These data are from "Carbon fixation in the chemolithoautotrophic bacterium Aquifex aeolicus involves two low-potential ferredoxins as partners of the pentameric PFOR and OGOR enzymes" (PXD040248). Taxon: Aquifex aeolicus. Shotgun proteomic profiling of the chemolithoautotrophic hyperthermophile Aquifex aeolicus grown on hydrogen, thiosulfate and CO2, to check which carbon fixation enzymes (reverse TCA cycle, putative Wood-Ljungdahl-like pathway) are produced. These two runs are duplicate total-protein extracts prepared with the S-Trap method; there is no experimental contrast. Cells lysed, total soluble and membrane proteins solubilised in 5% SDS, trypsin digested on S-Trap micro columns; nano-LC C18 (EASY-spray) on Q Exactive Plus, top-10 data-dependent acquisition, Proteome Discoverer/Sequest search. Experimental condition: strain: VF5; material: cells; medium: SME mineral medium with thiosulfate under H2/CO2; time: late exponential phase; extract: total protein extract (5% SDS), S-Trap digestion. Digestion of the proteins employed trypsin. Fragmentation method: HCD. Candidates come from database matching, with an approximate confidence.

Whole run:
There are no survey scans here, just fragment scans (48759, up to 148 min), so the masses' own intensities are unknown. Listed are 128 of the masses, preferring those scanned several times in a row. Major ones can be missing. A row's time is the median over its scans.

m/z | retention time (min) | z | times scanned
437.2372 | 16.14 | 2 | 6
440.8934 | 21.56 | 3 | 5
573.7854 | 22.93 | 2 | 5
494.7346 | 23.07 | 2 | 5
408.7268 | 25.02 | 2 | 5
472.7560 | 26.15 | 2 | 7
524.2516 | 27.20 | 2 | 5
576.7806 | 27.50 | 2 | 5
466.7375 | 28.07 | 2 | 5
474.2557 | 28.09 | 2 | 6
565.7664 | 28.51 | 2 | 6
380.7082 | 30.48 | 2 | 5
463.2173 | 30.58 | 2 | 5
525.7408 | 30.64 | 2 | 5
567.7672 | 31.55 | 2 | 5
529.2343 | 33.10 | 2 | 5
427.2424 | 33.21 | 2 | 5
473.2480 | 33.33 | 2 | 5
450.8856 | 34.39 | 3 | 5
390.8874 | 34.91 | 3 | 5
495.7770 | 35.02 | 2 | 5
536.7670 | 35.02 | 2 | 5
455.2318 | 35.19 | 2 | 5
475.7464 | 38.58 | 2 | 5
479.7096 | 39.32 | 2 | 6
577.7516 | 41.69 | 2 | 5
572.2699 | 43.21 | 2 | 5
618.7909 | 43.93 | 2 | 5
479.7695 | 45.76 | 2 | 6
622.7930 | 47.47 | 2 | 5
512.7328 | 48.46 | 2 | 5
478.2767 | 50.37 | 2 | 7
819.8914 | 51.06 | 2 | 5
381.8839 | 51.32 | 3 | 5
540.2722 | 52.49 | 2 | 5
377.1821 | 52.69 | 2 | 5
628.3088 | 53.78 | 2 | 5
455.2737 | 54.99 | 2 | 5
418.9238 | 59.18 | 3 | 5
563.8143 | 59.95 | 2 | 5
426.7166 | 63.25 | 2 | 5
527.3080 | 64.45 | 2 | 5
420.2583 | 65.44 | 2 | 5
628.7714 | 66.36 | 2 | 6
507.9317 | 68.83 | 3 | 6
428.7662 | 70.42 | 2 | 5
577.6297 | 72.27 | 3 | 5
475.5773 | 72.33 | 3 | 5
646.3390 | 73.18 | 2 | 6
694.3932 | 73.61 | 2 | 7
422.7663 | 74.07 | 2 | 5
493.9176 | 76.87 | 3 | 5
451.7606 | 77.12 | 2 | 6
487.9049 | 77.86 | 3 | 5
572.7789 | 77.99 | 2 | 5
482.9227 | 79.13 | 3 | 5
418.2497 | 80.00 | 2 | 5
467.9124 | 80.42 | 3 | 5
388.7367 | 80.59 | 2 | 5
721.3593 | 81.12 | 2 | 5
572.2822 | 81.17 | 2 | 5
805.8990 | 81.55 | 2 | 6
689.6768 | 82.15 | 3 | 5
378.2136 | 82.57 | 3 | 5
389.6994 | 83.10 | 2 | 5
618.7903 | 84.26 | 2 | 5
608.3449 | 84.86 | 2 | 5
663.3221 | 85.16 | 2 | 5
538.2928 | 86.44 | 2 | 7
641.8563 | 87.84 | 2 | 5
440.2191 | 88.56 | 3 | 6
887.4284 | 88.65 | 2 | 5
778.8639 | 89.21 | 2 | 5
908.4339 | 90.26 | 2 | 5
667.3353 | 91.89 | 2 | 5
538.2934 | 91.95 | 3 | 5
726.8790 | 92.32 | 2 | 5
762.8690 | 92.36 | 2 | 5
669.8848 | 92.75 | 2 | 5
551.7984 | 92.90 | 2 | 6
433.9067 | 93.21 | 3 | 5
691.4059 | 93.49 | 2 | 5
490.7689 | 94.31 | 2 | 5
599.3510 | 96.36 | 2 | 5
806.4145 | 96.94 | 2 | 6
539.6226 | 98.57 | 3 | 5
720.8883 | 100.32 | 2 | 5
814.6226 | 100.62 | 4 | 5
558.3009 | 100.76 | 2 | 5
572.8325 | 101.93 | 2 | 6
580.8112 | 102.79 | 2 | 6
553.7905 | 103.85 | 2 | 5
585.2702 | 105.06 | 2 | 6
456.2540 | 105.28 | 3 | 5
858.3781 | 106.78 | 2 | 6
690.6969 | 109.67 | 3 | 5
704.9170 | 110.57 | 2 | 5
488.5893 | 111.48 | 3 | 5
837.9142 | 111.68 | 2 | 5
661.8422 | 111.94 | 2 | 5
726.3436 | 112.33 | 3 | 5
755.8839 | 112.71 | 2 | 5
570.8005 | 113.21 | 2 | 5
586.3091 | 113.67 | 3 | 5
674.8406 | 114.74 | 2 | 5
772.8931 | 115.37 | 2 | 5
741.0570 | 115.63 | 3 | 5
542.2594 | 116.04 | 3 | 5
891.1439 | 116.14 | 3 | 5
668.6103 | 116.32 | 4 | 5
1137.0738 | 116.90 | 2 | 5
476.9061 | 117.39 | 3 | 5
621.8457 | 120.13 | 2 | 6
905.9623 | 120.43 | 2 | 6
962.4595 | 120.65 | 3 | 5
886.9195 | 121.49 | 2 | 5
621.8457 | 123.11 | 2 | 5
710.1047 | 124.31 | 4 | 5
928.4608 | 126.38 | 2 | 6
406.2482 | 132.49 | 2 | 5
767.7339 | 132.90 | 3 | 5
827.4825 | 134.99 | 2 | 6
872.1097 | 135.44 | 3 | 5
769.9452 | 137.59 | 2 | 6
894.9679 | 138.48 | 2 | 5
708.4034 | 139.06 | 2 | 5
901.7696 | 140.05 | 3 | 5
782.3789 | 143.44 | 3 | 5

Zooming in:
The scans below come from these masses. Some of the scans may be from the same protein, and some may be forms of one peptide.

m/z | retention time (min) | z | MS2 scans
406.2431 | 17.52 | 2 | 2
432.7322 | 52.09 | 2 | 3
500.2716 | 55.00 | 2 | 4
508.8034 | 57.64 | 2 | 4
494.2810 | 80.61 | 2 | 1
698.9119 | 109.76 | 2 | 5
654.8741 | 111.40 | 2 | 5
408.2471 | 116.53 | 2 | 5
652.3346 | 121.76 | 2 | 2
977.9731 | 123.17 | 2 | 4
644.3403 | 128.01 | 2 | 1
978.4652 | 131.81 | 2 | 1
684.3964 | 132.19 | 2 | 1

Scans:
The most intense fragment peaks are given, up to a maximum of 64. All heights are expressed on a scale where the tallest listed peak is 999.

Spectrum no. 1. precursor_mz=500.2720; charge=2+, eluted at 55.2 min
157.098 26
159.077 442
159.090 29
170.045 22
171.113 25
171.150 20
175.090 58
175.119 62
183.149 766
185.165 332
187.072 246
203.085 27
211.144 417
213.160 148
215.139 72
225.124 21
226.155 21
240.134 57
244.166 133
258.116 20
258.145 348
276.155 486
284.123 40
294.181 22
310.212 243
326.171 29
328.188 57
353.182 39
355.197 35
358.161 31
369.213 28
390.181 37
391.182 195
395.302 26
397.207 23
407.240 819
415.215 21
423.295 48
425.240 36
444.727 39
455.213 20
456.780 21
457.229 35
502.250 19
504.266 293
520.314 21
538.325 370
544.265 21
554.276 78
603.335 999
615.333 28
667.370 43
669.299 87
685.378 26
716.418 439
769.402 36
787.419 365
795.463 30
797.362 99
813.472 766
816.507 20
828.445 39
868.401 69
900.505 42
Sequence: GEPIVLDEK
Chance of being right: 99%
From: Septum site-determining protein MinD (minD2, O67033)
Ion assignments: a2 159.077, internal PI-CO 183.149, internal IV-CO 185.165, b2 187.072, internal PI 211.144, internal IV 213.160, y2-H2O 258.145, y2 276.155, b3 284.123, internal PIV 310.212, internal VLD 328.188, internal LDE 358.161, a4 369.213, y3 391.182, b4 397.207, y7++ 407.240, internal PIVL 423.295, internal VLDE 457.229, y4 504.266, internal PIVLD 538.325, y5 603.335, internal PIVLDE 667.370, y6 716.418, y7-H2O 795.463, y7 813.472
Likely also present: MAQDFTMR (2+), giving y1 175.119, b2 203.085, y4 554.276, y5 669.299, y6 797.362, y7 868.401

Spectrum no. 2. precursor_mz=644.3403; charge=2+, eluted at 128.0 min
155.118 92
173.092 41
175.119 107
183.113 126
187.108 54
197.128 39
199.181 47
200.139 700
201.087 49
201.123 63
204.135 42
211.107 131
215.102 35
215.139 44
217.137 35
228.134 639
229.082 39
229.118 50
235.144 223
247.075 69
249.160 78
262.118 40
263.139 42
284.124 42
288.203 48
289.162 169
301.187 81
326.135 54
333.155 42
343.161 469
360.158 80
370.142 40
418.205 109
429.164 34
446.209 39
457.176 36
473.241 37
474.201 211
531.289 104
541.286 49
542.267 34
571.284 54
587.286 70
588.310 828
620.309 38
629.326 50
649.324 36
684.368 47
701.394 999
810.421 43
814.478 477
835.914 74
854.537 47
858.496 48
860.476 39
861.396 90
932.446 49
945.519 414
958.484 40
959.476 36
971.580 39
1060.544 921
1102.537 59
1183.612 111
Sequence: NLDMILGLENR
Chance of being right: 99%
From: Septum site-determining protein MinD (minD2, O67033)
Ion assignments: y1 175.119, a2 200.139, internal LD-CO 201.123, b2-NH3 211.107, b2 228.134, internal LD 229.118, internal DM 247.075, y2 289.162, b3-NH3 326.135, b3 343.161, internal LDM 360.158, y3 418.205, a4 446.209, b4-NH3 457.176, internal LDMI 473.241, b4 474.201, y4 531.289, y5-NH3 571.284, b5 587.286, y5 588.310, y6-NH3 684.368, y6 701.394, y7 814.478, y8 945.519, y9 1060.544

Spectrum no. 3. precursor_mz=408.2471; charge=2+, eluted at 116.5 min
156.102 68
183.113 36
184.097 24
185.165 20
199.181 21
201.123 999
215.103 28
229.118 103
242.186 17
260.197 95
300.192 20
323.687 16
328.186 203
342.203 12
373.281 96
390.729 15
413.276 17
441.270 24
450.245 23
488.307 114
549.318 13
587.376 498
Sequence: DIVDILK
Chance of being right: 75%
Alternatives: DIVDLLK, probability 25%
Leucine and isoleucine cannot be told apart here.
From: Septum site-determining protein MinD (minD2, O67033)
Ion assignments, taking the likeliest candidate: a2 201.123, internal VD 215.103, b2 229.118, y2-H2O 242.186, y2 260.197, a3 300.192, b3 328.186, internal DIL 342.203, y3 373.281, internal IVDI 441.270, y4 488.307, y5 587.376

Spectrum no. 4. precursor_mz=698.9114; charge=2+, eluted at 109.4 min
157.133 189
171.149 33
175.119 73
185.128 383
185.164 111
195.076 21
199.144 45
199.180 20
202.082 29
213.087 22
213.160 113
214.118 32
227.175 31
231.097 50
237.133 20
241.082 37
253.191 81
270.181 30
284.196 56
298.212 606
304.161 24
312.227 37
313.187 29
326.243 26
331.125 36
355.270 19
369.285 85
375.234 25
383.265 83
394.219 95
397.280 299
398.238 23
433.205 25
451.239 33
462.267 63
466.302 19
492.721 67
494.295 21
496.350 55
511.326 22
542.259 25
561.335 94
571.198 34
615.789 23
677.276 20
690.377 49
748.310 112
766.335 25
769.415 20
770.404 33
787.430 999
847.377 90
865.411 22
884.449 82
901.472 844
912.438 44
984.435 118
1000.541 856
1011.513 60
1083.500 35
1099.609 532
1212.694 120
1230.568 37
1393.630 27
Sequence: ALIVVNPEVSSIR
Chance of being right: 99%
From: Septum site-determining protein MinD (minD2, O67033)
Ion assignments: a2 157.133, internal VV-CO 171.149, y1 175.119, b2 185.128, internal IV-CO 185.164, internal VV 199.144, internal LI-CO 199.180, internal IV 213.160, internal VN 214.118, internal LI 227.175, b3 298.212, internal IVV 312.227, internal VVN 313.187, internal LIV 326.243, a4 369.285, y3 375.234, y7++ 394.219, b4 397.280, y8++ 451.239, y4 462.267, b5 496.350, y5 561.335, y6 690.377, y7-H2O 769.415, y7-NH3 770.404, y7 787.430, y8-NH3 884.449, y8 901.472, y9 1000.541, y10 1099.609, y11 1212.694

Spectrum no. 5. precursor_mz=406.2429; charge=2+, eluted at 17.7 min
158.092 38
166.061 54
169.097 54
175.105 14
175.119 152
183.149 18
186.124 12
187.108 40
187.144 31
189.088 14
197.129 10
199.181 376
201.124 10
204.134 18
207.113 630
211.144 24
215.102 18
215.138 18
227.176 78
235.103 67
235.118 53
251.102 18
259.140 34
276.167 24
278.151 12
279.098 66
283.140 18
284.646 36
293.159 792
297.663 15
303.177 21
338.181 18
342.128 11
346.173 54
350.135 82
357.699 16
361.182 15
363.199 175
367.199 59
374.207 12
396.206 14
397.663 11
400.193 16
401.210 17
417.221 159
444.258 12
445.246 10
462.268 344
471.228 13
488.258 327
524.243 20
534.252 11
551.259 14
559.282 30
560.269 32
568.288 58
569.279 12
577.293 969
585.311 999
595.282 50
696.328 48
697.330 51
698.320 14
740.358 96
Sequence: LLPANQR
Chance of being right: 99%
From: Septum site-determining protein MinD (minD2, O67033)
Ion assignments: y1-NH3 158.092, internal PA 169.097, y1 175.119, internal LP-CO 183.149, a2 199.181, internal LP 211.144, b2 227.176, internal PAN 283.140, y5-NH3++ 284.646, y5++ 293.159, y2 303.177, y3-NH3 400.193, y3 417.221, y4-NH3 471.228, y4 488.258, y5-NH3 568.288, y5 585.311

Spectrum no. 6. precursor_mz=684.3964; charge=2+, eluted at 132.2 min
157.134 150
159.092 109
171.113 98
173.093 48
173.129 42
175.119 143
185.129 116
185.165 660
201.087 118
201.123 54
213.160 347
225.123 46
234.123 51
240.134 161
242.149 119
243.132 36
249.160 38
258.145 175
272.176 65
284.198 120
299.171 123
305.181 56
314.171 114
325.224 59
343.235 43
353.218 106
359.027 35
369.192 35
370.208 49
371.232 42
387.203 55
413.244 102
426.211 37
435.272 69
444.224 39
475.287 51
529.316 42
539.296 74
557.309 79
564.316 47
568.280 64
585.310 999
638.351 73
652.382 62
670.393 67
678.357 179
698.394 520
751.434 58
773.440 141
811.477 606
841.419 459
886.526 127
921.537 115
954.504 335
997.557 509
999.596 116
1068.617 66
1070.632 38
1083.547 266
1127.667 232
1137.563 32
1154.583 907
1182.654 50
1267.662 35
Sequence: GLSLWLLPANQR
Chance of being right: 99%
From: Septum site-determining protein MinD (minD2, O67033)
Ion assignments: imm W 159.092, b2 171.113, y1 175.119, b3-H2O 240.134, b3 258.145, a4 343.235, b4-H2O 353.218, internal SLW-H2O 369.192, b4 371.232, internal SLW 387.203, a5 529.316, b5-H2O 539.296, b5 557.309, y5-NH3 568.280, y5 585.310, b6-H2O 652.382, b6 670.393, y6 698.394, y7 811.477, y8 997.557
Likely also present: VIAELYNEFIR (2+), giving b2 213.160, b3 284.198, y3 435.272, y4 564.316, y5 678.357, y6 841.419, y7 954.504, y8 1083.547, y9 1154.583, y10 1267.662

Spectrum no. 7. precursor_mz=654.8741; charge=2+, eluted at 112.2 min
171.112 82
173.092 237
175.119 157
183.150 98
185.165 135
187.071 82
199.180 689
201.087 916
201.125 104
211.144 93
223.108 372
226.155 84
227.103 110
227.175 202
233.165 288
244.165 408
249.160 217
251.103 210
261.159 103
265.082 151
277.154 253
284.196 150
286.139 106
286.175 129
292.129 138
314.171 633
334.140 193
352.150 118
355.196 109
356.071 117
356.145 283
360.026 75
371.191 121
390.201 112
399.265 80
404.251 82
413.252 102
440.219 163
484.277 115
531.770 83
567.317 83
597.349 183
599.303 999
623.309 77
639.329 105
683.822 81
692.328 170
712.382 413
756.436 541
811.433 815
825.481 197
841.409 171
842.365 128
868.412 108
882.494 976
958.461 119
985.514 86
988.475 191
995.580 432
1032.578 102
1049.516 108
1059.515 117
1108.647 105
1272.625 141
Sequence: AEIIGIIPEEPK
Chance of being right: 99%
From: Septum site-determining protein MinD (minD2, O67033)
Ion assignments: internal IG 171.112, a2 173.092, internal IP-CO 183.150, internal II-CO 199.180, b2 201.087, internal IP 211.144, y2-H2O 226.155, internal PE 227.103, internal II 227.175, y2 244.165, internal IIG 284.196, a3 286.175, b3 314.171, y3-H2O 355.196, internal PEE 356.145, b5 484.277, y5 599.303, y6 712.382, y7 825.481, y8 882.494, y9 995.580, y10 1108.647

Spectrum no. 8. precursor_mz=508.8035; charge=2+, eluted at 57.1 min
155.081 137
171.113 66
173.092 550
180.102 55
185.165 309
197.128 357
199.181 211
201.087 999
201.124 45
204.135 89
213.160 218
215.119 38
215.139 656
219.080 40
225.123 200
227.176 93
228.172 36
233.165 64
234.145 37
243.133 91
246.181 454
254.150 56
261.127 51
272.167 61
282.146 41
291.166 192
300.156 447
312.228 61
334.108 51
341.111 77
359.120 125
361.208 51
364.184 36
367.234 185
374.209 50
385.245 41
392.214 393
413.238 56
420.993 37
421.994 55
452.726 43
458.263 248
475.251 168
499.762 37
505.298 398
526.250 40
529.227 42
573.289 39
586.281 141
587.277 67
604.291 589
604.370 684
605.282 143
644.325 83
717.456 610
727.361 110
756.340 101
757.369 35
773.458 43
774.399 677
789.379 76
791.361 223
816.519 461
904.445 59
Sequence: AEVIVITSGK
Chance of being right: 99%
From: Septum site-determining protein MinD (minD2, O67033)
Ion assignments: a2 173.092, internal VI-CO 185.165, internal IT-H2O 197.128, b2 201.087, y2 204.135, internal VI 213.160, internal IT 215.139, b3-H2O 282.146, y3 291.166, b3 300.156, internal VIV 312.228, a4 385.245, y4 392.214, b4 413.238, y5 505.298, y6 604.370, y7 717.456, y8 816.519
Likely also present: ELGIENDVK (2+), giving b2 243.133, y2 246.181, y3 361.208, y4 475.251, y5 604.291, y7 774.399

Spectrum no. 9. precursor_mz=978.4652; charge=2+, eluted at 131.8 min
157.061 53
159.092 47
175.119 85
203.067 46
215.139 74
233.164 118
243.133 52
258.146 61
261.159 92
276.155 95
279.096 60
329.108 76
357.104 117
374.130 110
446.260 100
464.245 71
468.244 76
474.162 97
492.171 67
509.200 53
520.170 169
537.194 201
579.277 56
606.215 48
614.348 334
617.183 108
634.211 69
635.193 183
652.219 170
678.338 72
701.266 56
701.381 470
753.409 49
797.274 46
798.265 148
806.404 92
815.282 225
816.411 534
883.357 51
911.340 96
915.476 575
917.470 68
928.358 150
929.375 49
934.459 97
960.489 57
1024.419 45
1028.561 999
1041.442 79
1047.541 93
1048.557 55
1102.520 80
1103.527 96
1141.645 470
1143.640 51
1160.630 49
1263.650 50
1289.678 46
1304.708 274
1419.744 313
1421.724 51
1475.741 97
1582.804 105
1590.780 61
Sequence: N(+0.98)SGNYDYILVDSPAGIEK
Chance of being right: 85%
Alternatives: NSGN(+0.98)YDYILVDSPAGIEK, probability 5%
The peaks do not settle the modification site.
From: Septum site-determining protein MinD (minD2, O67033)
Ion assignments, taking the likeliest candidate: b2 203.067, internal IE-CO 215.139, internal IE 243.133, y2-H2O 258.146, y2 276.155, internal YD 279.096, b4-NH3 357.104, b4 374.130, y4 446.260, internal PAGIE 468.244, a5 509.200, b5-NH3 520.170, b5 537.194, y6 614.348, b6-H2O 634.211, b6-NH3 635.193, b6 652.219, y7 701.381, b7-H2O 797.274, b7 815.282, y8 816.411, b8-NH3 911.340, y9 915.476, b8 928.358, b9-NH3 1024.419, y10 1028.561, b9 1041.442, y11 1141.645, y12 1304.708, y13 1419.744, y14 1582.804

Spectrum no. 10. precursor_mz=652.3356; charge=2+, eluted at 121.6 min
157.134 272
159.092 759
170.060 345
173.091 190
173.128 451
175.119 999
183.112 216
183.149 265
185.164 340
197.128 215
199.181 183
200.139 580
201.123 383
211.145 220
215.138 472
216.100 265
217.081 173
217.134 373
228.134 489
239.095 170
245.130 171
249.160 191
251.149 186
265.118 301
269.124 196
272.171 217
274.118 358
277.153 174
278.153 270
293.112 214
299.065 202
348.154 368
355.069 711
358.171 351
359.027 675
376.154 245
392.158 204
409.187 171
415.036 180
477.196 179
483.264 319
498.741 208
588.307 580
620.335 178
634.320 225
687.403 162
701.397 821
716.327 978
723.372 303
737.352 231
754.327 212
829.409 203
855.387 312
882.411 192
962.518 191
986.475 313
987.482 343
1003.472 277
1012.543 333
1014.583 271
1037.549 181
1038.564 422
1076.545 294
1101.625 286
Against scan 2, this peptide measures about 15.99 Da heavier. Recurring here: that scan's b2, y1, y5 and y6. Moved by the same mass: scan 2's y9 to 1076.545.
Sequence: NLDM(+15.99)ILGLENR
Chance of being right: 90%
From: Septum site-determining protein MinD (minD2, O67033)
Ion assignments: y1 175.119, a2 200.139, b2 228.134, y5 588.307, prec-CH4SO++ 620.335, y6 701.397, y9-CH4SO 1012.543, y9 1076.545

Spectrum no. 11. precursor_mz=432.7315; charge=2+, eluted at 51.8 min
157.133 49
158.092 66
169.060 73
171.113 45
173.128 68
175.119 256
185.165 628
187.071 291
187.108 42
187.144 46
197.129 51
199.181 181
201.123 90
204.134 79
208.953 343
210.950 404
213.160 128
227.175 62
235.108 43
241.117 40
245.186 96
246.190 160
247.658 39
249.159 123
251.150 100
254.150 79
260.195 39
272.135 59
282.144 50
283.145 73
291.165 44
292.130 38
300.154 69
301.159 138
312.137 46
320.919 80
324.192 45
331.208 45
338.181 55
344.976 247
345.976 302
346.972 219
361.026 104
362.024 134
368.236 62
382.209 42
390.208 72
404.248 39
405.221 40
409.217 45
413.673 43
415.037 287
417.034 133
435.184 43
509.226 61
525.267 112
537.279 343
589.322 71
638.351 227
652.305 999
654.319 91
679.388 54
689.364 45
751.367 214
Sequence: LVDFTNR
Chance of being right: 99%
From: Septum site-determining protein MinD (minD2, O67033)
Ion assignments: y1-NH3 158.092, y1 175.119, a2 185.165, b2 213.160, y2-NH3 272.135, y3 390.208, y4 537.279, y5 652.305, y6 751.367

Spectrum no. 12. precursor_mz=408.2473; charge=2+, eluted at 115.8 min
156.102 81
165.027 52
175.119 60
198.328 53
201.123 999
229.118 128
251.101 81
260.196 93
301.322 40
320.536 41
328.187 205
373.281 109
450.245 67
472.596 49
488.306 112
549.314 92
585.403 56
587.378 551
Sequence: DIVDILK
Chance of being right: 75%
Alternatives: DIVDLLK, probability 25%
Leucine and isoleucine cannot be told apart here.
From: Septum site-determining protein MinD (minD2, O67033)
Ion assignments, taking the likeliest candidate: a2 201.123, b2 229.118, y2 260.196, b3 328.187, y3 373.281, y4 488.306, y5 587.378

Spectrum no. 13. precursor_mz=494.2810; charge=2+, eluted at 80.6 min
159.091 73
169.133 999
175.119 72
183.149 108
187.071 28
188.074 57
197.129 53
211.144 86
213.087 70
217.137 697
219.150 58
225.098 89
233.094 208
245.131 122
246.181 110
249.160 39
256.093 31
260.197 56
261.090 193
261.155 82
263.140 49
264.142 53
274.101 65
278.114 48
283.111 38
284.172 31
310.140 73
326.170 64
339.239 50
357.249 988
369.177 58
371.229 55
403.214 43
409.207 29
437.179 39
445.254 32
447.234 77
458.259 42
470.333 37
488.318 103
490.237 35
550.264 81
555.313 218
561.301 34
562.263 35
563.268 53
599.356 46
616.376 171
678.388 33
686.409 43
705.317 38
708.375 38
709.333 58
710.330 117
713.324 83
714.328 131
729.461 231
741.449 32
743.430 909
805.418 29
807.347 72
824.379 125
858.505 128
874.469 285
Sequence: LMGESIPLK
Chance of being right: 99%
From: Septum site-determining protein MinD (minD2, O67033)
Ion assignments: a2 217.137, b2 245.131, internal GES-H2O 256.093, y2 260.197, internal GES 274.101, y3-H2O 339.239, y3 357.249, y4 470.333, y6 686.409, y7 743.430, y8 874.469
Likely also present: SHPDIYPIPPDVK (3+), giving b2 225.098, y2 246.181, b4 437.179, y4 458.259, b5 550.264, y5 555.313, b6 713.324

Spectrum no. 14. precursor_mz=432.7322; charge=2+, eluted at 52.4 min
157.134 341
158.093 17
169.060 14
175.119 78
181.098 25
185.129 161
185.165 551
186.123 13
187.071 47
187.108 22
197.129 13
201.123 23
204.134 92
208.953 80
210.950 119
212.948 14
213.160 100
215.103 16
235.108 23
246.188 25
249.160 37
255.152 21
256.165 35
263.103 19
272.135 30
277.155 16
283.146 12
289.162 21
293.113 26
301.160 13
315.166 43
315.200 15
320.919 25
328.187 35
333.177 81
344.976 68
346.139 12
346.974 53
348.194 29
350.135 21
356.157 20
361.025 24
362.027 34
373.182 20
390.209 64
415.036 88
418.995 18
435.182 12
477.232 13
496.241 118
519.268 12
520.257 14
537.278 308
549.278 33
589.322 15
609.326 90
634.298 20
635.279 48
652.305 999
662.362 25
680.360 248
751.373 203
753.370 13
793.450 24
The same precursor as scan 11. Shared peaks include that scan's b2, y1, y3, y4, y5 and y6.
Sequence: LVDFTNR
Chance of being right: 99%
From: Septum site-determining protein MinD (minD2, O67033)
Ion assignments: y1-NH3 158.093, y1 175.119, a2 185.165, internal VD-CO 187.108, b2 213.160, internal VD 215.103, internal DF-CO 235.108, internal DF 263.103, y2-NH3 272.135, y2 289.162, b3 328.187, y3-NH3 373.182, y3 390.209, y4-H2O 519.268, y4 537.278, y5-H2O 634.298, y5-NH3 635.279, y5 652.305, y6 751.373
Likely also present: ALALYEGK (2+), giving b2 185.129, y2 204.134, b3 256.165, y3 333.177, y4 496.241, y5 609.326, y6 680.360, y7 793.450

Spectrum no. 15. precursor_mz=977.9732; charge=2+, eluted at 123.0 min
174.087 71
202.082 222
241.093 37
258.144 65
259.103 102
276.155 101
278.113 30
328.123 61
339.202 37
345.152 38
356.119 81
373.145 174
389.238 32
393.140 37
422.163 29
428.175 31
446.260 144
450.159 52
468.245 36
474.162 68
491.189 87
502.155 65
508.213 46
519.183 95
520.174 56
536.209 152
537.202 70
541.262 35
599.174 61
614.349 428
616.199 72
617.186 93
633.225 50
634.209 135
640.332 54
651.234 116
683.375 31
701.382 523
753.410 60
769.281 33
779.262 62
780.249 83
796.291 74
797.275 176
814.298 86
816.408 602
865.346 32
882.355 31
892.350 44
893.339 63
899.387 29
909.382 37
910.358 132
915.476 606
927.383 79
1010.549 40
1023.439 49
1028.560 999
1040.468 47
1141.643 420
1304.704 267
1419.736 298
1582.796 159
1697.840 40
Compared with scan 9, this peptide measures about 0.98 Da lighter. Recurring here: that scan's y7, y8, y9, y10, y11, y12, y13 and y14. Moved by the same mass: scan 9's b2 to 202.082, b4 to 373.145, b5 to 536.209, b6 to 651.234, b7 to 814.298.
Sequence: NSGNYDYILVDSPAGIEK
Chance of being right: 99%
From: Septum site-determining protein MinD (minD2, O67033)
Ion assignments: a2 174.087, b2 202.082, b3-H2O 241.093, y2-H2O 258.144, b3 259.103, y2 276.155, internal NY 278.113, internal PAGI 339.202, a4 345.152, b4-NH3 356.119, b4 373.145, y3 389.238, internal NYD 393.140, internal SGNY 422.163, y4 446.260, internal GNYD 450.159, internal PAGIE 468.245, a5 508.213, b5-NH3 519.183, b5 536.209, y6 614.349, b6-H2O 633.225, b6-NH3 634.209, b6 651.234, y7-H2O 683.375, y7 701.382, b7-H2O 796.291, b7-NH3 797.275, b7 814.298, y8 816.408, a8 899.387, b8-NH3 910.358, y9 915.476, b8 927.383, y10-H2O 1010.549, b9-NH3 1023.439, y10 1028.560, b9 1040.468, y11 1141.643, y12 1304.704, y13 1419.736, y14 1582.796

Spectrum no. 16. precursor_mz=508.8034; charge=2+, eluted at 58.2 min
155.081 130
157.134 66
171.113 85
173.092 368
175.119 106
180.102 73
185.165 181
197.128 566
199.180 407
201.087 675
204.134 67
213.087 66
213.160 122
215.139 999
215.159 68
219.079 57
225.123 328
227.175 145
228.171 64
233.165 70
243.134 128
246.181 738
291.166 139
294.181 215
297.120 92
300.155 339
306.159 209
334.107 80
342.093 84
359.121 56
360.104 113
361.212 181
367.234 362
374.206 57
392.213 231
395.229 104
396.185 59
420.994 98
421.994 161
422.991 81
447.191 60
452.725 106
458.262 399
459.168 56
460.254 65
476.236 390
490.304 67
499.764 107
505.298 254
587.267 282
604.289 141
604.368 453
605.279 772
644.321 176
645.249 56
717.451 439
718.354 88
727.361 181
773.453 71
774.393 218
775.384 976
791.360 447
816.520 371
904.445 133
Same precursor as scan 8. The peaks in common include scan 8's b3, y2, y3, y4, y5, y6, y7 and y8.
Sequence: AEVIVITSGK
Chance of being right: 99%
From: Septum site-determining protein MinD (minD2, O67033)
Ion assignments: a2 173.092, b2 201.087, y2 204.134, y3 291.166, b3 300.155, y4-H2O 374.206, y4 392.213, b4-H2O 395.229, y5 505.298, y6 604.368, y7 717.451, y8 816.520

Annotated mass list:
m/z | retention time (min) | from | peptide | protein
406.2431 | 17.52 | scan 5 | LLPANQR | minD2
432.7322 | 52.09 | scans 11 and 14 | LVDFTNR | minD2
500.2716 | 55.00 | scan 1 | GEPIVLDEK | minD2
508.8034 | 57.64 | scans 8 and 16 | AEVIVITSGK | minD2
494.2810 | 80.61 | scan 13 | LMGESIPLK | minD2
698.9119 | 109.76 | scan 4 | ALIVVNPEVSSIR | minD2
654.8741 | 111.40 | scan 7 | AEIIGIIPEEPK | minD2
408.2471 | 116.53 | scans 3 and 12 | DIVDILK (I or L uncertain) | minD2
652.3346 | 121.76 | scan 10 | NLDM(+15.99)ILGLENR | minD2
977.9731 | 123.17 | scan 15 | NSGNYDYILVDSPAGIEK | minD2
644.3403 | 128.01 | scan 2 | NLDMILGLENR | minD2
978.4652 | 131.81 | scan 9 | N(+0.98)SGNYDYILVDSPAGIEK (site uncertain) | minD2
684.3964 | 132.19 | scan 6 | GLSLWLLPANQR | minD2

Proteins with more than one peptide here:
- Scans 1, 2, 3, 4, 5, 6, 7, 8, 9, 10, 11, 12, 13, 14, 15 and 16: 11 peptides of Septum site-determining protein MinD (minD2, O67033). These scans cover residues 2-11, 45-55, 80-91, 111-128, 140-152, 191-225 and 239-247 of its 262 residues.